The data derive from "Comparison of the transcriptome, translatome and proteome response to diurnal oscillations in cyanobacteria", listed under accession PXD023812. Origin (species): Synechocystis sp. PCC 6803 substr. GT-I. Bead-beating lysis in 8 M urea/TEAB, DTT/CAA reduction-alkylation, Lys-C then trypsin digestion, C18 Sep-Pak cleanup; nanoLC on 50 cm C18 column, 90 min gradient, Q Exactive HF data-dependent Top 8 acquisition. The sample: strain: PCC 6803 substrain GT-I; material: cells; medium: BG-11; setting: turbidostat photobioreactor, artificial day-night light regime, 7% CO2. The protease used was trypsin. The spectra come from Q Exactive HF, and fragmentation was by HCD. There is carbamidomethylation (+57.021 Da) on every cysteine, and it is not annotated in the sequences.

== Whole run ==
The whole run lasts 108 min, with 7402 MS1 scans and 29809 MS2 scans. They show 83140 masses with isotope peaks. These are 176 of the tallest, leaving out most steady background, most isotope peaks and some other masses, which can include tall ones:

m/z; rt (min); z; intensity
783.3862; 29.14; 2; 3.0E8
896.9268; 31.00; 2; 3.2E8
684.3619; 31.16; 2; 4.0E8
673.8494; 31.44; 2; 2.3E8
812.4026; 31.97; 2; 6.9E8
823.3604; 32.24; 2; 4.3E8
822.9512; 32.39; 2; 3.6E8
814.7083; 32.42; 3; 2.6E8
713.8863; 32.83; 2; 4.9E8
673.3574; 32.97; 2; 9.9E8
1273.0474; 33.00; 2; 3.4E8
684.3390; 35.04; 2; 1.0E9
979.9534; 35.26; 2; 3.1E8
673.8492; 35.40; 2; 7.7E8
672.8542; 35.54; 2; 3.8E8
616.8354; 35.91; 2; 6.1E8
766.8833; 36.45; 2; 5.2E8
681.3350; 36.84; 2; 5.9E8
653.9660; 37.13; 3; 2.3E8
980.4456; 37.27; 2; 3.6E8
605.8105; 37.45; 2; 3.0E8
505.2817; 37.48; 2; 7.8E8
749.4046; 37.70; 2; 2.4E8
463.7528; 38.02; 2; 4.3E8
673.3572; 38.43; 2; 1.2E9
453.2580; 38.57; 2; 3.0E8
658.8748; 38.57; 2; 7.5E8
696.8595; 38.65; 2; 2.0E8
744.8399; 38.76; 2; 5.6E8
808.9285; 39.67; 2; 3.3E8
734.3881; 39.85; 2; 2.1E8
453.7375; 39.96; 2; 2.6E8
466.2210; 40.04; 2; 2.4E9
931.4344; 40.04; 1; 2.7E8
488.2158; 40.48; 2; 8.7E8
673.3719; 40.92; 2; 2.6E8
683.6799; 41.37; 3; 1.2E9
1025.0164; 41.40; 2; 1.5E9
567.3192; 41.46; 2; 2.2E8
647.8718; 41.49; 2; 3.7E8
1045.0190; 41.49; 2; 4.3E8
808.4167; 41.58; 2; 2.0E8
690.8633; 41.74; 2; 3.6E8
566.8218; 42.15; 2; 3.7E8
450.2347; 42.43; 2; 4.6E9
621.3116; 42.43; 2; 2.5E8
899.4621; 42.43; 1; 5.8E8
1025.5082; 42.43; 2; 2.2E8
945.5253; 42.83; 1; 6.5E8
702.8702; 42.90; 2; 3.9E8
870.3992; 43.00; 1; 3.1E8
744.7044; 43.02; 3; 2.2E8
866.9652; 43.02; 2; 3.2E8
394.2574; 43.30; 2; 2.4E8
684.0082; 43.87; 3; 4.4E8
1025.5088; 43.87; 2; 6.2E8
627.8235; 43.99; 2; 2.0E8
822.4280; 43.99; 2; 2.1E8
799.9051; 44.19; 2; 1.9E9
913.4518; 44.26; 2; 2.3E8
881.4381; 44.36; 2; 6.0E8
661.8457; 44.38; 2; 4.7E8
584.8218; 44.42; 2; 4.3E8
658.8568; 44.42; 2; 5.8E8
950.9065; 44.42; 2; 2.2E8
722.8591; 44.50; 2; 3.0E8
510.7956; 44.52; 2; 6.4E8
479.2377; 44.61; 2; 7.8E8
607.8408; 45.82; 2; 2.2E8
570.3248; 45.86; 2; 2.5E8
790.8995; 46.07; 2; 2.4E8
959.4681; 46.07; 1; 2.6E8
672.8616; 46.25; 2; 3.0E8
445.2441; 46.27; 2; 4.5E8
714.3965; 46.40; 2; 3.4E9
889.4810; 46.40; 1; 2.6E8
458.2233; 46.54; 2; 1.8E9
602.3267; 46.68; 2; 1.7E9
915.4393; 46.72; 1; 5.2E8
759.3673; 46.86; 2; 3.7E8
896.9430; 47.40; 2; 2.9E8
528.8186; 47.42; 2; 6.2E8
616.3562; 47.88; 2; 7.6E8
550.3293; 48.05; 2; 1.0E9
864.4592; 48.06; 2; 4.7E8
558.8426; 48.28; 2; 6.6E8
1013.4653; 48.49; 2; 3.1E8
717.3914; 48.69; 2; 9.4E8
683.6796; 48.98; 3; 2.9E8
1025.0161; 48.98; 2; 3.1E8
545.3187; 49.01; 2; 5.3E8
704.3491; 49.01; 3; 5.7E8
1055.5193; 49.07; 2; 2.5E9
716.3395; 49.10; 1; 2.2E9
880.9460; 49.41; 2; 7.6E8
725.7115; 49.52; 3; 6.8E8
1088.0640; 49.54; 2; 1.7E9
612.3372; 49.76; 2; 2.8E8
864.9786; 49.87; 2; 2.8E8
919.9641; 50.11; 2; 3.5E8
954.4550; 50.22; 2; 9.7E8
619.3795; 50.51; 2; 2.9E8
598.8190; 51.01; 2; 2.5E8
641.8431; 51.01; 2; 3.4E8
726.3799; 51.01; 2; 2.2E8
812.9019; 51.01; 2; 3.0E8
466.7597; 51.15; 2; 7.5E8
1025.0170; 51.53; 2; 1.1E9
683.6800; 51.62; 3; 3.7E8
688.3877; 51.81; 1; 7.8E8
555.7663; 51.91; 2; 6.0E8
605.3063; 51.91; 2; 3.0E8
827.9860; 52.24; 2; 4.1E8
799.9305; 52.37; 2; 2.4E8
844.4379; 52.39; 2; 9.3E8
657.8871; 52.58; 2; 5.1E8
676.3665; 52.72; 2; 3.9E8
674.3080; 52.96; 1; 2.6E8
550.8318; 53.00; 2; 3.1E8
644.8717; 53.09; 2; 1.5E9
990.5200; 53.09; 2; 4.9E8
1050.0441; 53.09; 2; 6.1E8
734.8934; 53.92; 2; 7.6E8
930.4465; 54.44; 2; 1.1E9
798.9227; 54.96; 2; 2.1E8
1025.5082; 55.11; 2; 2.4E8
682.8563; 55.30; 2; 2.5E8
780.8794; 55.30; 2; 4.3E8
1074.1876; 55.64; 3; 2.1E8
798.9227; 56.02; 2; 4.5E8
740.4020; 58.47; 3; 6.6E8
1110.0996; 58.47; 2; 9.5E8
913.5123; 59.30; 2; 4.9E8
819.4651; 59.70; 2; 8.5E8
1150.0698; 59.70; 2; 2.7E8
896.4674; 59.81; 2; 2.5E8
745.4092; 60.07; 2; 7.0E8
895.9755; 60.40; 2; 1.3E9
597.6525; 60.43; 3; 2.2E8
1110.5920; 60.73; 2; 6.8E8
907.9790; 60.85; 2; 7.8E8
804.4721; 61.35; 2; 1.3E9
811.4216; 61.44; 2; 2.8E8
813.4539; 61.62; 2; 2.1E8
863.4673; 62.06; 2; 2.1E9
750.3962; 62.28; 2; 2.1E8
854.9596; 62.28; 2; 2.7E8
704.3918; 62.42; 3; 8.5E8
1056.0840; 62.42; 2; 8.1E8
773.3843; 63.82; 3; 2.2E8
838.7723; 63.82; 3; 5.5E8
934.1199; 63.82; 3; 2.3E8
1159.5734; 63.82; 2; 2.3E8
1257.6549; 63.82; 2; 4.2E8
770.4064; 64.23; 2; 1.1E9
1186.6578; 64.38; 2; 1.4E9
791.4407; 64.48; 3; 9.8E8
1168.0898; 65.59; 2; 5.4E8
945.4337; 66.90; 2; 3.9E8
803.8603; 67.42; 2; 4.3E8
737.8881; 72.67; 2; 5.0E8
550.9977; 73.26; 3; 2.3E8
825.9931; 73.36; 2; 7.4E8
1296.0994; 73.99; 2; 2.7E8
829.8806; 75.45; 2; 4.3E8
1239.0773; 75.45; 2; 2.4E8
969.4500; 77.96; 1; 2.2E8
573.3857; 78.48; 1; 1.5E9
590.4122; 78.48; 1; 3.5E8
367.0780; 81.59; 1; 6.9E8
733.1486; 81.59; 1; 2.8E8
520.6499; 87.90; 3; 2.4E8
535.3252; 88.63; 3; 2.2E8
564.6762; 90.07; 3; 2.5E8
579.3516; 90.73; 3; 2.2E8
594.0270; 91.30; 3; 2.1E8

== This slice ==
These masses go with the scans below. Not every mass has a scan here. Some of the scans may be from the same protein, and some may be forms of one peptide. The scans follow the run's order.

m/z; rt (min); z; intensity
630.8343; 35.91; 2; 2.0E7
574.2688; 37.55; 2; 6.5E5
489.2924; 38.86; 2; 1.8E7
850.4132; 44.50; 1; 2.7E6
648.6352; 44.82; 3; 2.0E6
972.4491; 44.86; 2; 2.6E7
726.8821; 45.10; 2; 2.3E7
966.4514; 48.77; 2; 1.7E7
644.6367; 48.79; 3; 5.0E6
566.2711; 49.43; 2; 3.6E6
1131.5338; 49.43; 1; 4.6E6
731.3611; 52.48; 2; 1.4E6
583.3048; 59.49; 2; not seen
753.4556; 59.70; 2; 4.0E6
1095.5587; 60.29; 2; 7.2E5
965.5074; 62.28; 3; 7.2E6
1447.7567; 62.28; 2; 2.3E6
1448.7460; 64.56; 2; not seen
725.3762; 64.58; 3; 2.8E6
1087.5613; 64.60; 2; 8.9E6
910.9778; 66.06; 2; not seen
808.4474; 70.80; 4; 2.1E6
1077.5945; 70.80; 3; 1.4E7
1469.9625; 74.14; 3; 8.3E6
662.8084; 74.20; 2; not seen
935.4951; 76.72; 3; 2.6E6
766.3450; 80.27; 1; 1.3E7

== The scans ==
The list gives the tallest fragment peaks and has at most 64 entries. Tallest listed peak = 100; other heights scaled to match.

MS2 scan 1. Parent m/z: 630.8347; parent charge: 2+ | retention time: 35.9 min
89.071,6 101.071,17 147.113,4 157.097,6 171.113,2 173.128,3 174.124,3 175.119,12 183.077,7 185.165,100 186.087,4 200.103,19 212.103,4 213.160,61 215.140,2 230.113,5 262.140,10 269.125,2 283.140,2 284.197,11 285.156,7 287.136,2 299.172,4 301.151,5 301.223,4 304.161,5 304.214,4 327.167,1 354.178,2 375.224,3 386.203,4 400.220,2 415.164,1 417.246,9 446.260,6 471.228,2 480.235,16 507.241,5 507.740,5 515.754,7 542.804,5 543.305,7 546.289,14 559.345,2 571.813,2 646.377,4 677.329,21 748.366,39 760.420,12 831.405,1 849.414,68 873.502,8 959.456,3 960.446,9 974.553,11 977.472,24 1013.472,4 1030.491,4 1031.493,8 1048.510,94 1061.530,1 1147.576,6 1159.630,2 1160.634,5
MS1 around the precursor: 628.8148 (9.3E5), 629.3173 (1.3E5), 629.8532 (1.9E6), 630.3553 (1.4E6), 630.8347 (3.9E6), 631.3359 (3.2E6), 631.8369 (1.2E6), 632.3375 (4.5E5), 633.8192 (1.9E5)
Fragment ions: {"175.119": "y1 +R", "304.161": "y2 +E", "417.246": "y3 +L", "546.289": "y4 +E", "677.329": "y5 +M", "748.366": "y6 +A", "849.414": "y7 +T", "977.472": "y8 +Q", "1048.510": "y9 +A", "1147.576": "y10 +V", "213.160": "b2 +LV", "284.197": "b3 +A", "287.136": "y2-NH3", "400.220": "y3-NH3", "831.405": "y7-H2O", "959.456": "y8-H2O", "960.446": "y8-NH3", "480.235": "y8-H2O^2", "1030.491": "y9-H2O", "515.754": "y9-H2O^2", "185.165": "a2", "171.113": "int(VA)", "200.103": "int(AQ)", "212.103": "int(QT-H2O)", "230.113": "int(QT)", "283.140": "int(AQT-H2O)", "299.172": "int(VAQ)", "301.151": "int(AQT)", "101.071": "immonium Q"}
Call: LVAQTAMELER - 0.99
From: Trigger factor (tig, Q55511)

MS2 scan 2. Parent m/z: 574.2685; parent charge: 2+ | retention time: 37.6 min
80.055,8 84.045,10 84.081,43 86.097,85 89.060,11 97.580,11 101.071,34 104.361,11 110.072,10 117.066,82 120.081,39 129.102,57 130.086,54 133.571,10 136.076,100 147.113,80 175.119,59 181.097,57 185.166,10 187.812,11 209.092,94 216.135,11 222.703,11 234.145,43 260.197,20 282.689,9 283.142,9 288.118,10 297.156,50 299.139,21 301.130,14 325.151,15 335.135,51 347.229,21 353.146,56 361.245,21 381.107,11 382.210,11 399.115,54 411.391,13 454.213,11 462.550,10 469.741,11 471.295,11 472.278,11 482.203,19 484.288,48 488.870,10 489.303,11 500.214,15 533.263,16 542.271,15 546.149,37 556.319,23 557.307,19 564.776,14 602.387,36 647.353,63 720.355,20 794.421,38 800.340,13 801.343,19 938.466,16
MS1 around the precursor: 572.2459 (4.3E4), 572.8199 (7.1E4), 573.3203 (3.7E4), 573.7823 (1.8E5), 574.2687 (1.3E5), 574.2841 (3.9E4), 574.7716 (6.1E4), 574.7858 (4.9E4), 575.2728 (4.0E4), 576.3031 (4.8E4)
Fragment ions: {"147.113": "y1 +K", "260.197": "y2 +L", "361.245": "y3 +T", "489.303": "y4 +Q", "602.387": "y5 +L", "399.115": "b4", "546.149": "b5 +M(+15.99)", "129.102": "y1-H2O", "130.086": "y1-NH3", "471.295": "y4-H2O", "472.278": "y4-NH3", "381.107": "b4-H2O", "84.045": "a1", "542.271": "precursor-CH4SO^2", "84.081": "immonium K-NH3", "86.097": "immonium L/I", "101.071": "immonium Q"}
Call: (-17.03)-QGDDM(+15.99)LQTLK - 0.99
From: Trigger factor (tig, Q55511)

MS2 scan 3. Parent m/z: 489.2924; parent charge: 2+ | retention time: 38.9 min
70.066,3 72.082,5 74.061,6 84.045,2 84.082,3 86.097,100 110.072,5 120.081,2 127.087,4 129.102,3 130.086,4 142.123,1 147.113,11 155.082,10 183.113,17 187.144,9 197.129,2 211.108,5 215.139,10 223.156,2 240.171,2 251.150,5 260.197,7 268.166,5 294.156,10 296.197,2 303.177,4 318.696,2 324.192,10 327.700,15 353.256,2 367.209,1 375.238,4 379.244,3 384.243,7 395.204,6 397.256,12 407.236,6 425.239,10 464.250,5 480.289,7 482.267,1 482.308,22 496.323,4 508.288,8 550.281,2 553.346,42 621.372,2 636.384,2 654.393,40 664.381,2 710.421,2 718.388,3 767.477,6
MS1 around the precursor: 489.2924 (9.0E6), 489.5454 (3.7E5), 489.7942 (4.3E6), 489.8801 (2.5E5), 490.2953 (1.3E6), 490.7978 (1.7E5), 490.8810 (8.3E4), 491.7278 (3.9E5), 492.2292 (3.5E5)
Fragment ions: {"147.113": "y1 +K", "260.197": "y2 +I", "397.256": "y3 +H", "496.323": "y4 +V", "553.346": "y5 +G", "654.393": "y6 +T", "327.700": "y6^2", "767.477": "y7 +L", "384.243": "y7^2", "211.108": "b2 +(-17.03)-QV", "324.192": "b3 +L", "425.239": "b4 +T", "718.388": "b7 +GVH", "129.102": "y1-H2O", "130.086": "y1-NH3", "379.244": "y3-H2O", "636.384": "y6-H2O", "318.696": "y6-H2O^2", "375.238": "y7-H2O^2", "464.250": "b5-H2O", "84.045": "a1", "183.113": "a2", "296.197": "a3", "480.289": "precursor-H2O^2", "187.144": "int(LT-CO)", "197.129": "int(LT-H2O)", "215.139": "int(LT)", "223.156": "int(HI-CO)", "251.150": "int(HI)", "294.156": "int(GVH)", "395.204": "int(TGVH)", "72.082": "immonium V", "74.061": "immonium T", "84.082": "immonium K-NH3", "86.097": "immonium L/I", "110.072": "immonium H"}
Call: (-17.03)-QVLTGVHIK - 0.99
From: Beta sliding clamp (dnaN, P72856)

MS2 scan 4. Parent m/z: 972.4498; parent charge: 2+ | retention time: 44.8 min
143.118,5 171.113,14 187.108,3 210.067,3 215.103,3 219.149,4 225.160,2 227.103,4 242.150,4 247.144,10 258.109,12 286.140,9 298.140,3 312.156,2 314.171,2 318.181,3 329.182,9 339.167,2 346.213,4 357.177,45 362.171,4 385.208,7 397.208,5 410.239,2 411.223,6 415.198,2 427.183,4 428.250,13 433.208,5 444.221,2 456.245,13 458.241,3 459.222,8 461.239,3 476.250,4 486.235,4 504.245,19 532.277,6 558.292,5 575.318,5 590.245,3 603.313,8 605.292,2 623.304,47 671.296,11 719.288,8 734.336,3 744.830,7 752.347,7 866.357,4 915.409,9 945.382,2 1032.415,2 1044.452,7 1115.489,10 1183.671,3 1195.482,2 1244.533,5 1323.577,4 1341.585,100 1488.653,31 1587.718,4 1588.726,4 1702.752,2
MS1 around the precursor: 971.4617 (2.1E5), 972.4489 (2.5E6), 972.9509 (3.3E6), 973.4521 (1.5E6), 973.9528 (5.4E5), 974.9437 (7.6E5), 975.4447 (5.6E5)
Fragment ions: {"397.208": "y3 +SYK", "623.304": "y5 +PE", "752.347": "y6 +E", "915.409": "y7 +Y", "1044.452": "y8 +E", "1115.489": "y9 +A", "1244.533": "y10 +E", "1341.585": "y11 +P", "671.296": "y11^2", "1488.653": "y12 +F", "744.830": "y12^2", "1587.718": "y13 +V", "1702.752": "y14 +D", "171.113": "b2 +VA", "242.150": "b3 +A", "357.177": "b4 +D", "456.245": "b5 +V", "603.313": "b6 +F", "605.292": "y5-H2O", "734.336": "y6-H2O", "1323.577": "y11-H2O", "339.167": "b4-H2O", "143.118": "a2", "329.182": "a4", "428.250": "a5", "575.318": "a6", "187.108": "int(DV-CO)", "215.103": "int(DV)", "219.149": "int(VF-CO)", "227.103": "int(PE)", "247.144": "int(VF)", "258.109": "int(AAD)", "286.140": "int(ADV)", "298.140": "int(PEA)", "362.171": "int(DVF)", "427.183": "int(PEAE)", "433.208": "int(ADVF)", "459.222": "int(DVFP)", "590.245": "int(PEAEY)", "719.288": "int(PEAEYE)", "1588.726": "y13 M+1"}
Call: VAADVFPEAEYEPESYK - 0.99
From: Trigger factor (tig, Q55511)

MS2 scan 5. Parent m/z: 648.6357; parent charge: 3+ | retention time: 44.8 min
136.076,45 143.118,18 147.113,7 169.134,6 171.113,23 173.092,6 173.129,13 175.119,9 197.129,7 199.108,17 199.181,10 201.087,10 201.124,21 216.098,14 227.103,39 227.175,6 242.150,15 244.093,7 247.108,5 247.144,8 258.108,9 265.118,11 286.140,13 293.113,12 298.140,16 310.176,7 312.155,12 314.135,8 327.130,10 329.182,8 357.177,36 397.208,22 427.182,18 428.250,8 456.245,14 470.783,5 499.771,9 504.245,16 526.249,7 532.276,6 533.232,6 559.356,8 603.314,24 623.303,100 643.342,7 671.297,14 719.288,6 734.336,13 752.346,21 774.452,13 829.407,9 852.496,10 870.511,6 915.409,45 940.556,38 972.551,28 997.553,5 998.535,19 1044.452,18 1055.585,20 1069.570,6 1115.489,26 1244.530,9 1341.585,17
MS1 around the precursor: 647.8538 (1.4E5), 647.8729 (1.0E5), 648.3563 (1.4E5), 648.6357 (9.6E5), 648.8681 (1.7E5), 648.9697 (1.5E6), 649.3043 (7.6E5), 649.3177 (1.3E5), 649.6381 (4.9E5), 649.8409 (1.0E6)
The same neutral mass as scan 4, in a different charge state and at about the same time. Shared peaks include scan 4's y5, y6, y7, y8, y9, y10, y11 and y11^2.
Fragment ions: {"147.113": "y1 +K", "310.176": "y2 +Y", "397.208": "y3 +S", "199.108": "y3^2", "526.249": "y4 +E", "623.303": "y5 +P", "312.155": "y5^2", "752.346": "y6 +E", "915.409": "y7 +Y", "1044.452": "y8 +E", "1115.489": "y9 +A", "1244.530": "y10 +E", "1341.585": "y11 +P", "671.297": "y11^2", "171.113": "b2 +VA", "242.150": "b3 +A", "357.177": "b4 +D", "456.245": "b5 +V", "603.314": "b6 +F", "829.407": "b8 +PE", "734.336": "y6-H2O", "143.118": "a2", "329.182": "a4", "428.250": "a5", "173.092": "int(EA-CO)", "201.087": "int(EA)", "227.103": "int(PE)", "247.144": "int(VF)", "258.108": "int(AAD)", "265.118": "int(EY-CO)", "286.140": "int(ADV)", "293.113": "int(EY)", "298.140": "int(PEA)", "314.135": "int(PES)", "427.182": "int(PEAE)", "719.288": "int(PEAEYE)", "136.076": "immonium Y"}
Call: VAADVFPEAEYEPESYK - 0.99
From: Trigger factor (tig, Q55511)

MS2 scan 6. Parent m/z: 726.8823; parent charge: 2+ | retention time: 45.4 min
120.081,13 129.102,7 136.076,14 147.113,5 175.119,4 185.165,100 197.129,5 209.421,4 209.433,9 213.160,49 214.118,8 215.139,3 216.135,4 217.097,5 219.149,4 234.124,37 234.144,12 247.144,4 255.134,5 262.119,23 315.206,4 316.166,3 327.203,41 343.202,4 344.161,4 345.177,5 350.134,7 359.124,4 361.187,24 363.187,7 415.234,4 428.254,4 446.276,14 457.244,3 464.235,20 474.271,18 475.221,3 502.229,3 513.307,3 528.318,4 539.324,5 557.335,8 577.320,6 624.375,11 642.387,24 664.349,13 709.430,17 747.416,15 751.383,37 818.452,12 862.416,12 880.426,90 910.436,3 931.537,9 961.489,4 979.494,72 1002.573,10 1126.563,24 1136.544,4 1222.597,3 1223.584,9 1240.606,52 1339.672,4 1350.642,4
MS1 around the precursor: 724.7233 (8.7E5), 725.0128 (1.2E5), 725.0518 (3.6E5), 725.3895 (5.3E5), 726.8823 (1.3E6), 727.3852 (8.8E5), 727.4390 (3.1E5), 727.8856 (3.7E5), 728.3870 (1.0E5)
Fragment ions: {"147.113": "y1 +K", "234.144": "y2 +S", "363.187": "y3 +E", "464.235": "y4 +T", "577.320": "y5 +L", "664.349": "y6 +S", "751.383": "y7 +S", "880.426": "y8 +E", "979.494": "y9 +V", "1126.563": "y10 +F", "1240.606": "y11 +N", "1339.672": "y12 +V", "213.160": "b2 +LV", "327.203": "b3 +N", "474.271": "b4 +F", "129.102": "y1-H2O", "216.135": "y2-H2O", "345.177": "y3-H2O", "862.416": "y8-H2O", "961.489": "y9-H2O", "1222.597": "y11-H2O", "1223.584": "y11-NH3", "457.244": "b4-NH3", "185.165": "a2", "446.276": "a4", "197.129": "int(LT-H2O)", "214.118": "int(VN)", "215.139": "int(LT)", "219.149": "int(FV-CO)", "234.124": "int(NF-CO)", "247.144": "int(FV)", "262.119": "int(NF)", "361.187": "int(VNF)", "120.081": "immonium F"}
Call: LVNFVESSLTESK - 0.99
From: Trigger factor (tig, Q55511)
Apparently also in the isolation window: EGYVAIAPAIYQR (2+), giving y1 175.119, b3 350.134, y6 747.416, y7 818.452, y8 931.537, y9 1002.573

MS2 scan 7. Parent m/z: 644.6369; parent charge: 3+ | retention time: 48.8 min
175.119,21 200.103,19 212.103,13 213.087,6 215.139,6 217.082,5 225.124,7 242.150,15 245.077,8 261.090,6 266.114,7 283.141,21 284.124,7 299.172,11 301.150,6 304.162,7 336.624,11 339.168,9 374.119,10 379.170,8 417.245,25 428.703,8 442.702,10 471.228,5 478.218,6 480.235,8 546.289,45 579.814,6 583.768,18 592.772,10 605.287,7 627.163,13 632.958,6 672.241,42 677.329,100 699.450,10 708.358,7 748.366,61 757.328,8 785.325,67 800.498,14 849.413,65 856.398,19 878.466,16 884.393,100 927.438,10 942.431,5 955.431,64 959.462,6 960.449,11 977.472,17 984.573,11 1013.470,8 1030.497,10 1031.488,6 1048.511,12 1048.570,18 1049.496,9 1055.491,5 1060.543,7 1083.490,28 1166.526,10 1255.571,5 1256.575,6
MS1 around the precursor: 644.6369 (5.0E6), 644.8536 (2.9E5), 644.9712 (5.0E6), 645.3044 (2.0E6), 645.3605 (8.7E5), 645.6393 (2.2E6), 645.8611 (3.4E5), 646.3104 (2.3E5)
Relative to scan 1, the neutral mass is about 671.23 Da heavier. The peaks in common include scan 1's y2, y3, y4, y5, y6, y7, y8 and y9. Shifted by that mass: that scan's b2 to 884.393 (b7 here), b3 to 955.431 (b8 here).
Fragment ions: {"175.119": "y1 +R", "304.162": "y2 +E", "417.245": "y3 +L", "546.289": "y4 +E", "677.329": "y5 +M", "339.168": "y5^2", "748.366": "y6 +A", "849.413": "y7 +T", "977.472": "y8 +Q", "1048.511": "y9 +A", "672.241": "b5", "336.624": "b5^2", "785.325": "b6 +L", "884.393": "b7 +V", "442.702": "b7^2", "955.431": "b8 +A", "478.218": "b8^2", "1083.490": "b9 +Q", "592.772": "b10^2 +T", "1255.571": "b11 +A", "959.462": "y8-H2O", "960.449": "y8-NH3", "480.235": "y8-H2O^2", "1030.497": "y9-H2O", "1031.488": "y9-NH3", "1166.526": "b10-H2O", "583.768": "b10-H2O^2", "213.087": "a2", "757.328": "a6", "856.398": "a7", "927.438": "a8", "1055.491": "a9", "200.103": "int(AQ)", "261.090": "int(ME)", "283.141": "int(AQT-H2O)", "299.172": "int(VAQ)", "301.150": "int(AQT)", "1256.575": "b11 M+1"}
Call: (-17.03)-QECDRLVAQTAMELER - 0.99
From: Trigger factor (tig, Q55511)

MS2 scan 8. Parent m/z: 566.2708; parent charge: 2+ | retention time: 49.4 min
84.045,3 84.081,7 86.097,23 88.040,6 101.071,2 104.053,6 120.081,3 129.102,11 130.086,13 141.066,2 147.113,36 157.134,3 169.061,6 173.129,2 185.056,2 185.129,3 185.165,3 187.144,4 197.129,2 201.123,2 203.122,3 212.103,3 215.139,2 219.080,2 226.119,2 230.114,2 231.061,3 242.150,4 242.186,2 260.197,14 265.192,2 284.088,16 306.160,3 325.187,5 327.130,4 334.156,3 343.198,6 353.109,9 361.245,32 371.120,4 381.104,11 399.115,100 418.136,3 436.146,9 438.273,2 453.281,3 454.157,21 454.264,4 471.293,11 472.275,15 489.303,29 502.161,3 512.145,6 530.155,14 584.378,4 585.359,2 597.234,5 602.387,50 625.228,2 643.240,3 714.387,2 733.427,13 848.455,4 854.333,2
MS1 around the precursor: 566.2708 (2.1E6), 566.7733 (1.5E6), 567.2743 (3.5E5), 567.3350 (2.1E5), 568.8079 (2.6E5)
Relative to scan 2, this peptide measures about 16.00 Da lighter. Recurring here: scan 2's b4, y1, y2, y3, y4 and y5. Moved by the same mass: that scan's b5 to 530.155.
Fragment ions: {"147.113": "y1 +K", "260.197": "y2 +L", "361.245": "y3 +T", "489.303": "y4 +Q", "602.387": "y5 +L", "733.427": "y6 +M", "848.455": "y7 +D", "169.061": "b2 +(-17.03)-QG", "284.088": "b3 +D", "399.115": "b4 +D", "530.155": "b5 +M", "643.240": "b6 +L", "129.102": "y1-H2O", "130.086": "y1-NH3", "242.186": "y2-H2O", "471.293": "y4-H2O", "472.275": "y4-NH3", "584.378": "y5-H2O", "585.359": "y5-NH3", "381.104": "b4-H2O", "512.145": "b5-H2O", "625.228": "b6-H2O", "854.333": "b8-H2O", "84.045": "a1", "141.066": "a2", "371.120": "a4", "502.161": "a5", "187.144": "int(TL-CO)", "197.129": "int(TL-H2O)", "212.103": "int(QT-H2O)", "215.139": "int(TL)", "230.114": "int(QT)", "231.061": "int(DD)", "242.150": "int(LQ)", "325.187": "int(LQT-H2O)", "343.198": "int(LQT)", "84.081": "immonium K-NH3", "86.097": "immonium L/I", "88.040": "immonium D", "101.071": "immonium Q", "104.053": "immonium M"}
Call: (-17.03)-QGDDMLQTLK - 0.99
From: Trigger factor (tig, Q55511)

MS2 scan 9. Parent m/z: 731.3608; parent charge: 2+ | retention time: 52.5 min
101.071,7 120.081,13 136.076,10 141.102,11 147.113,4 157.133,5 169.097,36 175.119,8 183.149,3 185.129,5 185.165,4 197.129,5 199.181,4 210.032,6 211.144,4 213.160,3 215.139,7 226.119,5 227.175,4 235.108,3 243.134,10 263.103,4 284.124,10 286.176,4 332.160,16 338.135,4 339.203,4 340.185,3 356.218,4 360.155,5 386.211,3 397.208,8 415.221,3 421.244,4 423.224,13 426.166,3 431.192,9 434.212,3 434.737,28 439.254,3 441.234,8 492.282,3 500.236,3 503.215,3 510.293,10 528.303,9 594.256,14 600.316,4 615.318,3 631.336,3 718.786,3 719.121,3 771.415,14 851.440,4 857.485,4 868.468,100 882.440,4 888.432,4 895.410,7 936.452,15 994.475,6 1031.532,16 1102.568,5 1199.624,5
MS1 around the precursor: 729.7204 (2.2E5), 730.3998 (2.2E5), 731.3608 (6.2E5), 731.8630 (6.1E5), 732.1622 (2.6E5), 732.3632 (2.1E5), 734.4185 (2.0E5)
Fragment ions: {"175.119": "y1 +R", "771.415": "y6", "386.211": "y6^2", "868.468": "y7 +P", "434.737": "y7^2", "1031.532": "y8 +Y", "1102.568": "y9 +A", "1199.624": "y10 +P", "600.316": "y10^2", "263.103": "b2 +FD", "360.155": "b3 +P", "431.192": "b4 +A", "594.256": "b5 +Y", "851.440": "y7-NH3", "235.108": "a2", "332.160": "a3", "141.102": "int(PA-CO)", "169.097": "int(PA)", "215.139": "int(EL-CO)", "243.134": "int(EL)", "284.124": "int(DPA)", "120.081": "immonium F", "136.076": "immonium Y"}
Call: FDPAYPPAELWR - 0.99
From: Octanoyltransferase (lipB, P74519)

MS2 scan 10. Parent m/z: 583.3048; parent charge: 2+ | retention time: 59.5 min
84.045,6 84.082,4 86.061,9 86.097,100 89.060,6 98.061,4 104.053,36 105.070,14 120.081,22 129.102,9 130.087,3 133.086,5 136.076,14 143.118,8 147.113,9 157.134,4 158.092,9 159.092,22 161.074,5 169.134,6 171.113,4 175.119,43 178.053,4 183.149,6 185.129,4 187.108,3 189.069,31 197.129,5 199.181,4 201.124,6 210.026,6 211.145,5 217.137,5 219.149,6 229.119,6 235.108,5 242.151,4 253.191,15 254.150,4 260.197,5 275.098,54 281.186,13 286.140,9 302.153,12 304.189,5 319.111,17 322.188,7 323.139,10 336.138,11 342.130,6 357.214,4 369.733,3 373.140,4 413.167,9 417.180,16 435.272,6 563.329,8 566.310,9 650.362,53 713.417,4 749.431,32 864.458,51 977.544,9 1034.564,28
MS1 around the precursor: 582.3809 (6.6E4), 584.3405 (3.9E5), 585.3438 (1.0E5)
Fragment ions: {"175.119": "y1 +R", "322.188": "y2 +F", "435.272": "y3 +L", "563.329": "y4 +Q", "650.362": "y5 +S", "749.431": "y6 +V", "864.458": "y7 +D", "977.544": "y8 +L", "1034.564": "y9 +G", "189.069": "b2 +MG", "302.153": "b3 +L", "417.180": "b4 +D", "158.092": "y1-NH3", "161.074": "a2", "143.118": "int(GL-CO)", "171.113": "int(GL)", "187.108": "int(VS)", "201.124": "int(LD-CO)", "229.119": "int(LD)", "242.151": "int(QL)", "286.140": "int(GLD)", "84.045": "immonium Q-NH3", "86.097": "immonium L/I", "104.053": "immonium M", "120.081": "immonium F"}
Call: MGLDVSQLFR - 0.99
From: Trigger factor (tig, Q55511)

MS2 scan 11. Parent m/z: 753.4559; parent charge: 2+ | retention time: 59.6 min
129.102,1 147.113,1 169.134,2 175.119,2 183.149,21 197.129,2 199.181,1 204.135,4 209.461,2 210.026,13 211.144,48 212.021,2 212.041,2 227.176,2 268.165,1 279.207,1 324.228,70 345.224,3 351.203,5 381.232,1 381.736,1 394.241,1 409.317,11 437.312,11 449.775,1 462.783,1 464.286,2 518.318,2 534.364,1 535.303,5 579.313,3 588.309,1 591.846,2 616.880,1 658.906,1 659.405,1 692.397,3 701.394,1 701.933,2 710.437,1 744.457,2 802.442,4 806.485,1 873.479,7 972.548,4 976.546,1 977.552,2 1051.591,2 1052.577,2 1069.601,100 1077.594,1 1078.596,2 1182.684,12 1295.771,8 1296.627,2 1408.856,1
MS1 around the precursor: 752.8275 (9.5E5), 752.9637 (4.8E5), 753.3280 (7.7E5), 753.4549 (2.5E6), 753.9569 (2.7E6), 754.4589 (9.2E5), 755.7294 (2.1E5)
Fragment ions: {"175.119": "y1 +R", "345.224": "y3 +GL", "588.309": "y5 +NE", "701.394": "y6 +L", "802.442": "y7 +T", "873.479": "y8 +A", "972.548": "y9 +V", "1069.601": "y10 +P", "535.303": "y10^2", "1182.684": "y11 +L", "591.846": "y11^2", "1295.771": "y12 +L", "1408.856": "y13 +L", "211.144": "b2 +PL", "324.228": "b3 +L", "437.312": "b4 +L", "534.364": "b5 +P", "1051.591": "y10-H2O", "1052.577": "y10-NH3", "183.149": "a2", "409.317": "a4", "744.457": "precursor-H2O^2", "169.134": "int(PV-CO)", "197.129": "int(PV)", "199.181": "int(LL-CO)", "227.176": "int(LL)", "268.165": "int(PVA)"}
Call: PLLLPVATLNEGLR - 0.99
From: Beta sliding clamp (dnaN, P72856)

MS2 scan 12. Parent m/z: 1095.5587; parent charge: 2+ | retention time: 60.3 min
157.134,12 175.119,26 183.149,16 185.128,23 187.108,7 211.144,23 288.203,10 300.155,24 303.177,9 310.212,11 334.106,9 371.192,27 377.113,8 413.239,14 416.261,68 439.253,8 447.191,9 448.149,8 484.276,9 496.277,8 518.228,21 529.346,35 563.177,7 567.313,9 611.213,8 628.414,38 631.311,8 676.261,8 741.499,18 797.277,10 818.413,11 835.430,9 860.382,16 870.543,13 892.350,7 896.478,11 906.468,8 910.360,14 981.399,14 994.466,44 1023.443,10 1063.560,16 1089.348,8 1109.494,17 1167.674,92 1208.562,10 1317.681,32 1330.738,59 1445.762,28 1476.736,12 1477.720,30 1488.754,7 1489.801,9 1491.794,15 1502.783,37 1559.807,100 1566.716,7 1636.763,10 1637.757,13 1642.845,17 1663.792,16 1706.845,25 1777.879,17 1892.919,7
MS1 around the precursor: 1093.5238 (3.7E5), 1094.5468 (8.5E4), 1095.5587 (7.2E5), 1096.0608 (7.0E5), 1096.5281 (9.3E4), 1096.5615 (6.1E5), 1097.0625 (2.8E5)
Fragment ions: {"175.119": "y1 +R", "288.203": "y2 +I", "416.261": "y4 +GA", "529.346": "y5 +I", "628.414": "y6 +V", "741.499": "y7 +I", "870.543": "y8 +E", "1167.674": "y11 +APE", "1330.738": "y12 +Y", "1445.762": "y13 +D", "1502.783": "y14 +G", "1559.807": "y15 +G", "1706.845": "y16 +M(+15.99)", "1777.879": "y17 +A", "1892.919": "y18 +D", "185.128": "b2 +IA", "413.239": "b4 +LD", "484.276": "b5 +A", "631.311": "b6 +M(+15.99)", "860.382": "b9 +GGD", "1023.443": "b10 +Y", "1642.845": "y16-CH4SO", "567.313": "b6-CH4SO", "157.134": "a2", "1063.560": "precursor-CH4SO^2", "300.155": "int(ALD)", "334.106": "int(DAM(+15.99))", "371.192": "int(ALDA)", "377.113": "int(M(+15.99)GGD)", "447.191": "int(LDAM(+15.99))"}
Call: IALDAM(+15.99)GGDYAPEEIVIGAIR - 0.99
From: Phosphate acyltransferase (plsX, P73950)

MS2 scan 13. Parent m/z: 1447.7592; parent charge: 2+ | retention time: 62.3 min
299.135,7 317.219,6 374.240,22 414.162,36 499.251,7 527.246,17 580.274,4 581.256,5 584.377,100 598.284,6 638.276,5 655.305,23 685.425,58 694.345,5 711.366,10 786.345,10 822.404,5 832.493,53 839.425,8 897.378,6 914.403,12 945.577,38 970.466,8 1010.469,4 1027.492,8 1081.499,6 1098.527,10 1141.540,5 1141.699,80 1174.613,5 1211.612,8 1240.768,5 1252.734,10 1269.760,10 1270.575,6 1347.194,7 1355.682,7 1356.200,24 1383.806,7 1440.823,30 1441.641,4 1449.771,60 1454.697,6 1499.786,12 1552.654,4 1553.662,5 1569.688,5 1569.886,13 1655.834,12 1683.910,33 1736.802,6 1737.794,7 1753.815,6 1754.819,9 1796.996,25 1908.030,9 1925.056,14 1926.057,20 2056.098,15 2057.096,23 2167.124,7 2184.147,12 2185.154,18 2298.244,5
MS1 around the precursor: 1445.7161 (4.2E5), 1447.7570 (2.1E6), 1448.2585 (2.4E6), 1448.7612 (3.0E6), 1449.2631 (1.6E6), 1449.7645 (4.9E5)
Fragment ions: {"317.219": "y3 +GLK", "374.240": "y4 +G", "584.377": "y6 +PL", "685.425": "y7 +T", "832.493": "y8 +F", "945.577": "y9 +I", "1141.699": "y11 +PV", "1269.760": "y12 +Q", "1383.806": "y13 +N", "1440.823": "y14 +G", "1683.910": "y16 +NE", "1796.996": "y17 +L", "1925.056": "y18 +Q", "2056.098": "y19 +M", "2184.147": "y20 +Q", "598.284": "b6", "711.366": "b7 +I", "839.425": "b8 +Q", "970.466": "b9 +M", "1098.527": "b10 +Q", "1211.612": "b11 +L", "1454.697": "b13 +NE", "1753.815": "b16 +GNQ", "1252.734": "y12-NH3", "1908.030": "y18-NH3", "2167.124": "y20-NH3", "1347.194": "y25-NH3^2", "580.274": "b6-H2O", "581.256": "b6-NH3", "694.345": "b7-NH3", "822.404": "b8-NH3", "1081.499": "b10-NH3", "1736.802": "b16-NH3", "299.135": "int(PSN)", "414.162": "int(PSND)", "527.246": "int(PSNDI)", "655.305": "int(PSNDIQ)", "1737.794": "b16-NH3 M+1", "1754.819": "b16 M+1", "1926.057": "y18 M+1", "2057.096": "y19 M+1", "2185.154": "y20 M+1"}
Call: ALPSNDIQMQLNEGNQPVIFTPLGGLK - 0.99
From: Beta sliding clamp (dnaN, P72856)

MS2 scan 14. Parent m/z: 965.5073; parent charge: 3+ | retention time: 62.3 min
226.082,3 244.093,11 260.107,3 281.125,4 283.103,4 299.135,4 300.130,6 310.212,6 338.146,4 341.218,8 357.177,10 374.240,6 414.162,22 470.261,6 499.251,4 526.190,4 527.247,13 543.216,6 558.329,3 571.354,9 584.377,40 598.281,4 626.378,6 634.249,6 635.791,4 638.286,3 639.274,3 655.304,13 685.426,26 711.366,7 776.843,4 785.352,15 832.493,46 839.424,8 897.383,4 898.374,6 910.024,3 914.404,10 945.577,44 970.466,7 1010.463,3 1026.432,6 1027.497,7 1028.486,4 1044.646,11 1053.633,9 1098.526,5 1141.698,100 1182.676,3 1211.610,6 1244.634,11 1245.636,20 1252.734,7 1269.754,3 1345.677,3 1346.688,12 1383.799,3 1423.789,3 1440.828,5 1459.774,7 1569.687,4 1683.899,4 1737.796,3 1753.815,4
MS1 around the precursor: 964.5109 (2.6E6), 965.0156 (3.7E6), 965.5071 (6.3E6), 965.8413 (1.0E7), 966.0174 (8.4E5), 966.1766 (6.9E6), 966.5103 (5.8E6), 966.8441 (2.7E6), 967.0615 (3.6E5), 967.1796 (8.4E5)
The same neutral mass as scan 13, in a different charge state and at about the same time. The peaks in common include scan 13's y7, y8, y9, y11, y12, y13, y14 and y16.
Fragment ions: {"374.240": "y4", "584.377": "y6 +PL", "685.426": "y7 +T", "832.493": "y8 +F", "945.577": "y9 +I", "1044.646": "y10 +V", "1141.698": "y11 +P", "571.354": "y11^2", "1269.754": "y12 +Q", "1383.799": "y13 +N", "1440.828": "y14 +G", "1683.899": "y16 +NE", "598.281": "b6", "711.366": "b7 +I", "839.424": "b8 +Q", "970.466": "b9 +M", "1098.526": "b10 +Q", "1211.610": "b11 +L", "1753.815": "b16", "1252.734": "y12-NH3", "626.378": "y12-H2O^2", "1423.789": "y14-NH3", "1346.688": "y25-H2O^2", "260.107": "int(QM)", "281.125": "int(PSN-H2O)", "299.135": "int(PSN)", "300.130": "int(GNQ)", "310.212": "int(PVI)", "414.162": "int(PSND)", "527.247": "int(PSNDI)", "558.329": "int(PVIFT)", "655.304": "int(PSNDIQ)"}
Call: ALPSNDIQMQLNEGNQPVIFTPLGGLK - 0.99
From: Beta sliding clamp (dnaN, P72856)
Apparently also in the isolation window: GADLLLTPELALCGYPPK (2+), giving b3 244.093, y3 341.218, b4 357.177, b5 470.261, y11 1244.634, y12 1345.677

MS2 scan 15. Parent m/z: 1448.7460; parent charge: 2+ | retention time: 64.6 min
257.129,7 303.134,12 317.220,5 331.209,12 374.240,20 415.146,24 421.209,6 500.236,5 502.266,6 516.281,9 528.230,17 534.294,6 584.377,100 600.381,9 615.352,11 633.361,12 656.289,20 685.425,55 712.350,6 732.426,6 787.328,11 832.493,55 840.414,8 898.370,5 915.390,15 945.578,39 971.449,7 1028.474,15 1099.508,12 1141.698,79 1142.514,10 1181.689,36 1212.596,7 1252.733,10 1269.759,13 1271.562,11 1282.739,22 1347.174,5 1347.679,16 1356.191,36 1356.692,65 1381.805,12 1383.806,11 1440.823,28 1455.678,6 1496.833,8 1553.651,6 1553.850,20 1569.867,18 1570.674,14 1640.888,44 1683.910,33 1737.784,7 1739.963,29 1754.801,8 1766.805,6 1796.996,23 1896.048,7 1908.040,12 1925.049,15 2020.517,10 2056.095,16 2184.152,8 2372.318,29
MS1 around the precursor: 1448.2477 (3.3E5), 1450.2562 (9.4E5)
Fragment ions: {"317.220": "y3 +GLK", "374.240": "y4 +G", "584.377": "y6 +PL", "685.425": "y7 +T", "832.493": "y8 +F", "945.578": "y9 +I", "1141.698": "y11 +PV", "1269.759": "y12 +Q", "1383.806": "y13 +N", "1440.823": "y14 +G", "1569.867": "y15 +E", "1683.910": "y16 +N", "1796.996": "y17 +L", "1925.049": "y18 +Q", "2056.095": "y19 +M", "2184.152": "y20 +Q", "1356.191": "y25^2", "712.350": "b7", "840.414": "b8 +Q", "971.449": "b9 +M", "1099.508": "b10 +Q", "1212.596": "b11 +L", "1455.678": "b13 +NE", "1754.801": "b16 +GNQ", "1252.733": "y12-NH3", "1908.040": "y18-NH3", "1347.174": "y25-H2O^2", "1347.679": "y25-NH3^2", "1737.784": "b16-NH3", "415.146": "int(PSN(+0.98)D)", "528.230": "int(PSN(+0.98)DI)", "656.289": "int(PSN(+0.98)DIQ)", "1356.692": "y25^2 M+1"}
Call: ALPSN(+0.98)DIQMQLNEGNQPVIFTPLGGLK at M+1 - 0.90
From: Beta sliding clamp (dnaN, P72856)

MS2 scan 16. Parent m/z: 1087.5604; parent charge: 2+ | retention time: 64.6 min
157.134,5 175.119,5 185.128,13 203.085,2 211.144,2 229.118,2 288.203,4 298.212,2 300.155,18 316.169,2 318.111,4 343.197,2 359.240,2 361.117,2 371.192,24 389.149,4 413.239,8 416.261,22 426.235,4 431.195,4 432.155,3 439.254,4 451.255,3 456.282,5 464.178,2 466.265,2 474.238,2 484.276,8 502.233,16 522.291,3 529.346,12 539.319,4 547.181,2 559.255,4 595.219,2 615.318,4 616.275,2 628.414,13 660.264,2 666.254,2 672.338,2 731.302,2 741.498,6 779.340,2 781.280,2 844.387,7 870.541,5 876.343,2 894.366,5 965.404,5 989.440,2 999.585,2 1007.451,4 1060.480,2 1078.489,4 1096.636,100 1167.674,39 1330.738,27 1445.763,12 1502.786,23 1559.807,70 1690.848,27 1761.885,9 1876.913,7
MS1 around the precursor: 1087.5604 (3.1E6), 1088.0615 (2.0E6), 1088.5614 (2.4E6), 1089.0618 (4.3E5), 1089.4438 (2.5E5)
Relative to scan 12, the neutral mass is about 16.00 Da lighter. The peaks in common include that scan's y6, y7, y8, y11, y12, y13, y14 and y15. Moved by the same mass: scan 12's b6 to 615.318, b9 to 844.387, b10 to 1007.451, y16 to 1690.848, y17 to 1761.885.
Fragment ions: {"175.119": "y1 +R", "288.203": "y2 +I", "359.240": "y3 +A", "416.261": "y4 +G", "529.346": "y5 +I", "628.414": "y6 +V", "741.498": "y7 +I", "870.541": "y8 +E", "999.585": "y9 +E", "1096.636": "y10 +P", "1167.674": "y11 +A", "1330.738": "y12 +Y", "1445.763": "y13 +D", "1502.786": "y14 +G", "1559.807": "y15 +G", "1690.848": "y16 +M", "1761.885": "y17 +A", "1876.913": "y18 +D", "185.128": "b2 +IA", "298.212": "b3 +L", "413.239": "b4 +D", "484.276": "b5 +A", "615.318": "b6 +M", "672.338": "b7 +G", "844.387": "b9 +GD", "1007.451": "b10 +Y", "1078.489": "b11 +A", "466.265": "b5-H2O", "989.440": "b10-H2O", "1060.480": "b11-H2O", "157.134": "a2", "456.282": "a5", "203.085": "int(AM)", "229.118": "int(LD)", "300.155": "int(ALD)", "318.111": "int(DAM)", "361.117": "int(MGGD)", "371.192": "int(ALDA)", "431.195": "int(LDAM)"}
Call: IALDAMGGDYAPEEIVIGAIR - 0.99
From: Phosphate acyltransferase (plsX, P73950)

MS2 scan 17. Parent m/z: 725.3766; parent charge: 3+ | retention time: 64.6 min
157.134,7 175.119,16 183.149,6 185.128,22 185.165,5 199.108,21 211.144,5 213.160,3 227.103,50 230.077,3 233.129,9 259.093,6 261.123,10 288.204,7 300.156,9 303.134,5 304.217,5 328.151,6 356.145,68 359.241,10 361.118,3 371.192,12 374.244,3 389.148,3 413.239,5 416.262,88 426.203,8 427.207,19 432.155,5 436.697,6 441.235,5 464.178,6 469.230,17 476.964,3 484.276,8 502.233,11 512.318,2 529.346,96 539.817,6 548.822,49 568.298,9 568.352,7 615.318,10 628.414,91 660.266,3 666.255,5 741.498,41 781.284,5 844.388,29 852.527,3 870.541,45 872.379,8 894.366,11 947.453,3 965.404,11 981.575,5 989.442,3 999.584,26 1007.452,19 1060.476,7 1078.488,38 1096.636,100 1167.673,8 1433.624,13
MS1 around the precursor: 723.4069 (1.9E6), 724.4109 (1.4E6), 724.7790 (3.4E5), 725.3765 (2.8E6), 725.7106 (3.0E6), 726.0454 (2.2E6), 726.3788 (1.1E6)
The same neutral mass as scan 16, in a different charge state and at about the same time. Recurring here: scan 16's y4, y5, y6, y7, y8, y9, y10 and y11.
Fragment ions: {"175.119": "y1 +R", "288.204": "y2 +I", "359.241": "y3 +A", "416.262": "y4 +G", "529.346": "y5 +I", "628.414": "y6 +V", "741.498": "y7 +I", "870.541": "y8 +E", "999.584": "y9 +E", "1096.636": "y10 +P", "548.822": "y10^2", "1167.673": "y11 +A", "185.128": "b2 +IA", "413.239": "b4 +LD", "484.276": "b5 +A", "615.318": "b6 +M", "844.388": "b9 +GGD", "1007.452": "b10 +Y", "1078.488": "b11 +A", "1433.624": "b14 +PEE", "512.318": "y5-NH3", "852.527": "y8-H2O", "981.575": "y9-H2O", "539.817": "y10-H2O^2", "989.442": "b10-H2O", "1060.476": "b11-H2O", "157.134": "a2", "185.165": "int(IV-CO)", "199.108": "int(PE-CO)", "213.160": "int(IV)", "227.103": "int(PE)", "230.077": "int(GGD)", "259.093": "int(EE)", "300.156": "int(ALD)", "356.145": "int(PEE)", "361.118": "int(MGGD)", "371.192": "int(ALDA)", "469.230": "int(PEEI)", "568.298": "int(PEEIV)"}
Call: IALDAMGGDYAPEEIVIGAIR - 0.99
From: Phosphate acyltransferase (plsX, P73950)

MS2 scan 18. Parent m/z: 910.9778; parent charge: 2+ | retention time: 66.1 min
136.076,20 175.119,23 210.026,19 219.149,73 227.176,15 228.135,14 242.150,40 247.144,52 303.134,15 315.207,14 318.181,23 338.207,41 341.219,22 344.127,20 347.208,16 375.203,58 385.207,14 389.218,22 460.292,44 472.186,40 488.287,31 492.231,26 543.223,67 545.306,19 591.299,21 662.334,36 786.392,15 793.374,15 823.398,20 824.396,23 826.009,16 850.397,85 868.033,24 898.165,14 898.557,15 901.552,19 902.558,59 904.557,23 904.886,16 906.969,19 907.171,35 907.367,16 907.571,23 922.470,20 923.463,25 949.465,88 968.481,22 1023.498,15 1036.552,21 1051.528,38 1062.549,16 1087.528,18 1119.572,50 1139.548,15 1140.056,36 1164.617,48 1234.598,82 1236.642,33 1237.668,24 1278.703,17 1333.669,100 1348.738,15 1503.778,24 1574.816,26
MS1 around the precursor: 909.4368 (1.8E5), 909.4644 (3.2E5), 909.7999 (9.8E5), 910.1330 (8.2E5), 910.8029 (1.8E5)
Fragment ions: {"492.231": "y4", "591.299": "y5 +V", "662.334": "y6 +A", "793.374": "y7 +M", "850.397": "y8 +G", "949.465": "y9 +V", "1062.549": "y10 +I", "1119.572": "y11 +G", "1234.598": "y12 +D", "1333.669": "y13 +V", "1503.778": "y15 +GI", "1574.816": "y16 +A", "247.144": "b2 +FV", "318.181": "b3 +A", "375.203": "b4 +G", "488.287": "b5 +I", "219.149": "a2", "347.208": "a4", "460.292": "a5", "228.135": "int(VAG)", "242.150": "int(AGI)", "341.219": "int(VAGI)", "385.207": "int(GIVD)"}
Call: FVAGIVDGIVGMAVDETK - 0.99
From: Trigger factor (tig, Q55511)

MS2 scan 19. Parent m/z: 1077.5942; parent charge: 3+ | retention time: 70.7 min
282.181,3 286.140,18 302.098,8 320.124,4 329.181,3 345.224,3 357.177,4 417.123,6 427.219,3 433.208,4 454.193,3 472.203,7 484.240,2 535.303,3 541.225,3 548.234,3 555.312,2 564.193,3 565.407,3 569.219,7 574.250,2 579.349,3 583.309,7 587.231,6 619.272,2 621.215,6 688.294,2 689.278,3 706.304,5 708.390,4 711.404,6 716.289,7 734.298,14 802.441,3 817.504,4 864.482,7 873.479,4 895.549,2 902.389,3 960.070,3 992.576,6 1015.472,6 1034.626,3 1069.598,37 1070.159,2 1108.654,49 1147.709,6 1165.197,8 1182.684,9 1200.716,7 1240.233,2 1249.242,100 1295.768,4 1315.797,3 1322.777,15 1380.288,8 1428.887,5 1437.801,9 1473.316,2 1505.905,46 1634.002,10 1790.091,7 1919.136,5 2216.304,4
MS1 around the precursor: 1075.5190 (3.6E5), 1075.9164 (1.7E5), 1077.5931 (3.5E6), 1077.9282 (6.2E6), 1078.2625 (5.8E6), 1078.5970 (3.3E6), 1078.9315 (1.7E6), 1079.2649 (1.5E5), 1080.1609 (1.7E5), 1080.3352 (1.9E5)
Relative to scan 11, the neutral mass is about 1724.86 Da heavier. The peaks in common include scan 11's y3, y7, y8, y10, y10^2, y11 and y12.
Fragment ions: {"345.224": "y3 +GLR", "802.441": "y7", "873.479": "y8 +A", "1069.598": "y10 +PV", "535.303": "y10^2", "1182.684": "y11 +L", "1295.768": "y12 +L", "1505.905": "y14 +PL", "1634.002": "y15 +K", "817.504": "y15^2", "1790.091": "y17 +GV", "895.549": "y17^2", "1919.136": "y18 +E", "960.070": "y18^2", "2216.304": "y21 +PTV", "1108.654": "y21^2", "1165.197": "y22^2 +L", "1200.716": "y23^2 +A", "1249.242": "y24^2 +P", "1322.777": "y25^2 +F", "1380.288": "y26^2 +D", "1437.801": "y27^2 +D", "1473.316": "y28^2 +A", "286.140": "b3 +GLD", "357.177": "b4 +A", "472.203": "b5 +D", "587.231": "b6 +D", "734.298": "b7 +F", "902.389": "b9 +PA", "1015.472": "b10 +L", "1240.233": "y24-H2O^2", "454.193": "b5-H2O", "569.219": "b6-H2O", "716.289": "b7-H2O", "329.181": "a4", "706.304": "a7", "282.181": "int(PAL)", "302.098": "int(DAD)", "417.123": "int(DADD)", "427.219": "int(PTVE)", "484.240": "int(PTVEG)", "579.349": "int(PALPTV)", "583.309": "int(PTVEGV)"}
Call: GLDADDFPALPTVEGVKPLLLPVATLNEGLR - 0.99
From: Beta sliding clamp (dnaN, P72856)

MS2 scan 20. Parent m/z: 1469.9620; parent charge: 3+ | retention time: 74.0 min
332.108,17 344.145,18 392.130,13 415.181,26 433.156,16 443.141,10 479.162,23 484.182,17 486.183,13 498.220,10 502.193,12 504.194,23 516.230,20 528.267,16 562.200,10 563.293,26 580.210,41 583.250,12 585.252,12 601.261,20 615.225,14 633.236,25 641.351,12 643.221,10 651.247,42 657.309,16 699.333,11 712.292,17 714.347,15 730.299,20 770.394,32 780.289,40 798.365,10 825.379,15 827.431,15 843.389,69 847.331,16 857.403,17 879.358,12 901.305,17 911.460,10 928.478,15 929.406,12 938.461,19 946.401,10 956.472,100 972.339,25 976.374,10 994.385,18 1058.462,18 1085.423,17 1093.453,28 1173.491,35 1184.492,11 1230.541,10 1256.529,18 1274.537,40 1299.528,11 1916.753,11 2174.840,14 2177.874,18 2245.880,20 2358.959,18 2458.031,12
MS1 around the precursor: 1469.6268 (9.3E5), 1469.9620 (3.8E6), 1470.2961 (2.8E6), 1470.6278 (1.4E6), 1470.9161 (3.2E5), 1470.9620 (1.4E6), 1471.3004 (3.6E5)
Fragment ions: {"392.130": "y3 +DEE", "479.162": "y4 +S", "580.210": "y5 +T", "651.247": "y6 +A", "780.289": "y7 +E", "879.358": "y8 +V", "994.385": "y9 +D", "1093.453": "y10 +V", "2177.874": "y20", "502.193": "b4", "601.261": "b5 +V", "730.299": "b6 +E", "843.389": "b7 +L", "956.472": "b8 +L", "562.200": "y5-H2O", "633.236": "y6-H2O", "976.374": "y9-H2O", "484.182": "b4-H2O", "583.250": "b5-H2O", "712.292": "b6-H2O", "825.379": "b7-H2O", "938.461": "b8-H2O", "928.478": "a8", "332.108": "int(SDE)", "344.145": "int(DVE)", "415.181": "int(ADVE)", "433.156": "int(TSDE)", "443.141": "int(PDDD)", "643.221": "int(PDDDAE)"}
Call: EWADVELLPEGSLSQTEEDTPDDDAEEEAIVDVEATSDEE at M+1 - 0.90
From: Trigger factor (tig, Q55511)

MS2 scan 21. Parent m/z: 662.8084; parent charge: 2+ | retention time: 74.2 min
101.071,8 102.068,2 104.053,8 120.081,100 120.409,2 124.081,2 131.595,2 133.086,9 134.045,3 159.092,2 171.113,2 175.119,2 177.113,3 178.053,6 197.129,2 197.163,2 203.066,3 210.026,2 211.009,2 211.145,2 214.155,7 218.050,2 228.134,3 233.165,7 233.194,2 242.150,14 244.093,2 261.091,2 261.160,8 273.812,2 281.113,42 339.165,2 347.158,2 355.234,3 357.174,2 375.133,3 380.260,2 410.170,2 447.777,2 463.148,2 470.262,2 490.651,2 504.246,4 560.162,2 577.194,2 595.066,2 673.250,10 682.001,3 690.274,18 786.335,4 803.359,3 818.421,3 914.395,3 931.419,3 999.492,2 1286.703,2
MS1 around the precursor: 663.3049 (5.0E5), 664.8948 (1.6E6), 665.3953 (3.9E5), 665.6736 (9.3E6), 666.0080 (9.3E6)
Fragment ions: {"134.045": "y1 +D", "281.113": "y2 +F", "203.066": "b2 +SD", "463.148": "b4 +ME", "577.194": "b5 +N", "690.274": "b6 +L", "803.359": "b7 +I", "931.419": "b8 +Q", "504.246": "y4-H2O", "560.162": "b5-NH3", "673.250": "b6-NH3", "786.335": "b7-NH3", "914.395": "b8-NH3", "214.155": "int(IQ-CO)", "228.134": "int(NL)", "233.165": "int(IF-CO)", "242.150": "int(IQ)", "244.093": "int(EN)", "261.091": "int(ME)", "261.160": "int(IF)", "339.165": "int(ENL-H2O)", "355.234": "int(LIQ)", "357.174": "int(ENL)", "375.133": "int(MEN)", "470.262": "int(ENLI)", "101.071": "immonium Q", "104.053": "immonium M", "120.081": "immonium F"}
Call: SDMENLIQIFD - 0.99
From: Trigger factor (tig, Q55511)

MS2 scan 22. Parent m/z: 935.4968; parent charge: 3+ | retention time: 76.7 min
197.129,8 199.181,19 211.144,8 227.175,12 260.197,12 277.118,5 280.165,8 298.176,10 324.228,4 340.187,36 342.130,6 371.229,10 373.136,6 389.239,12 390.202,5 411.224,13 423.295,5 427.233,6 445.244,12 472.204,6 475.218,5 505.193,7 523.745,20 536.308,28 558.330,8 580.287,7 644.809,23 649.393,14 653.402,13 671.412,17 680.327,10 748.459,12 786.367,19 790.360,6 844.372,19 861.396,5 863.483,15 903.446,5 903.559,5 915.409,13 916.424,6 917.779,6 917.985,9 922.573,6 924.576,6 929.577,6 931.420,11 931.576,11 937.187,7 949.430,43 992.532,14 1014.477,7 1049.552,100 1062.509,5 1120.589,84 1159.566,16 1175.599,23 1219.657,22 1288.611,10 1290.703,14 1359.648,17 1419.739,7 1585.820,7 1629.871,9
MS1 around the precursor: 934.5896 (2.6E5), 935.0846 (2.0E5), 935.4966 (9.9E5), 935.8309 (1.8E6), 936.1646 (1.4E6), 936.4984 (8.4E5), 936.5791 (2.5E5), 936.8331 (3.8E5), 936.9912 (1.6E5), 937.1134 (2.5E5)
Fragment ions: {"260.197": "y2 +IK", "389.239": "y3 +E", "536.308": "y4 +F", "649.393": "y5 +L", "748.459": "y6 +V", "863.483": "y7 +D", "992.532": "y8 +E", "1049.552": "y9 +G", "1120.589": "y10 +A", "1219.657": "y11 +V", "1290.703": "y12 +A", "1419.739": "y13 +E", "1629.871": "y15 +PL", "227.175": "b2 +LI", "324.228": "b3 +P", "423.295": "b4 +V", "671.412": "b6 +TF", "1175.599": "b10", "1585.820": "b14", "371.229": "y3-H2O", "653.402": "b6-H2O", "199.181": "a2", "197.129": "int(PV)", "211.144": "int(IP)", "277.118": "int(FE)", "280.165": "int(PVT-H2O)", "298.176": "int(PVT)", "340.187": "int(PLE)", "342.130": "int(PED)", "373.136": "int(AGED)", "390.202": "int(LFE)", "411.224": "int(PLEA)", "445.244": "int(PVTF)", "475.218": "int(TFPE)", "505.193": "int(PEDY)"}
Call: LIPVTFPEDYPLEAVAGEDVLFEIK - 0.99
From: Trigger factor (tig, Q55511)

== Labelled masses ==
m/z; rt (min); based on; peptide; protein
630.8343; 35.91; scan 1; LVAQTAMELER; tig
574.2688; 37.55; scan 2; (-17.03)-QGDDM(+15.99)LQTLK; tig
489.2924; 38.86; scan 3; (-17.03)-QVLTGVHIK; dnaN
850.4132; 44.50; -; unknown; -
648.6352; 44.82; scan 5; VAADVFPEAEYEPESYK; tig
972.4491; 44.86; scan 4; VAADVFPEAEYEPESYK; tig
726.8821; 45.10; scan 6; LVNFVESSLTESK; tig
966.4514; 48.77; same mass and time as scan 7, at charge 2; (-17.03)-QECDRLVAQTAMELER; tig
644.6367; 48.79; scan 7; (-17.03)-QECDRLVAQTAMELER; tig
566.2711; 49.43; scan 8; (-17.03)-QGDDMLQTLK; tig
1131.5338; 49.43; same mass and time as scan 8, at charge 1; (-17.03)-QGDDMLQTLK; tig
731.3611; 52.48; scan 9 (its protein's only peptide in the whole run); FDPAYPPAELWR; lipB (rests on one peptide)
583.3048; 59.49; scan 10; MGLDVSQLFR; tig
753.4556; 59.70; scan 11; PLLLPVATLNEGLR; dnaN
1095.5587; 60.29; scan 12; IALDAM(+15.99)GGDYAPEEIVIGAIR; plsX
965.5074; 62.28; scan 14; ALPSNDIQMQLNEGNQPVIFTPLGGLK; dnaN
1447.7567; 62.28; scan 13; ALPSNDIQMQLNEGNQPVIFTPLGGLK; dnaN
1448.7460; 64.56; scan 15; ALPSN(+0.98)DIQMQLNEGNQPVIFTPLGGLK at M+1; dnaN
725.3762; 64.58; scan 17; IALDAMGGDYAPEEIVIGAIR; plsX
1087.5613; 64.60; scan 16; IALDAMGGDYAPEEIVIGAIR; plsX
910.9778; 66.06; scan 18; FVAGIVDGIVGMAVDETK; tig
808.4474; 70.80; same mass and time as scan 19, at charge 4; GLDADDFPALPTVEGVKPLLLPVATLNEGLR; dnaN
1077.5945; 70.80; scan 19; GLDADDFPALPTVEGVKPLLLPVATLNEGLR; dnaN
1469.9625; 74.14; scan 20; EWADVELLPEGSLSQTEEDTPDDDAEEEAIVDVEATSDEE at M+1; tig
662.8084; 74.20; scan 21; SDMENLIQIFD; tig
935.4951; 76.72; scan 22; LIPVTFPEDYPLEAVAGEDVLFEIK; tig
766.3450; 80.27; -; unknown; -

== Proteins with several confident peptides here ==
- Scans 1, 2, 4, 5, 6, 7, 8, 10, 18, 20, 21 and 22: 10 peptides of Trigger factor (tig, Q55511). These scans cover residues 95-105, 114-130, 210-252, 324-359, 413-425 and 432-471 of its 471 residues.
- Scans 3, 11, 13, 14, 15 and 19: 4 peptides of Beta sliding clamp (dnaN, P72856). These scans cover residues 117-147, 160-168 and 353-379 of its 391 residues.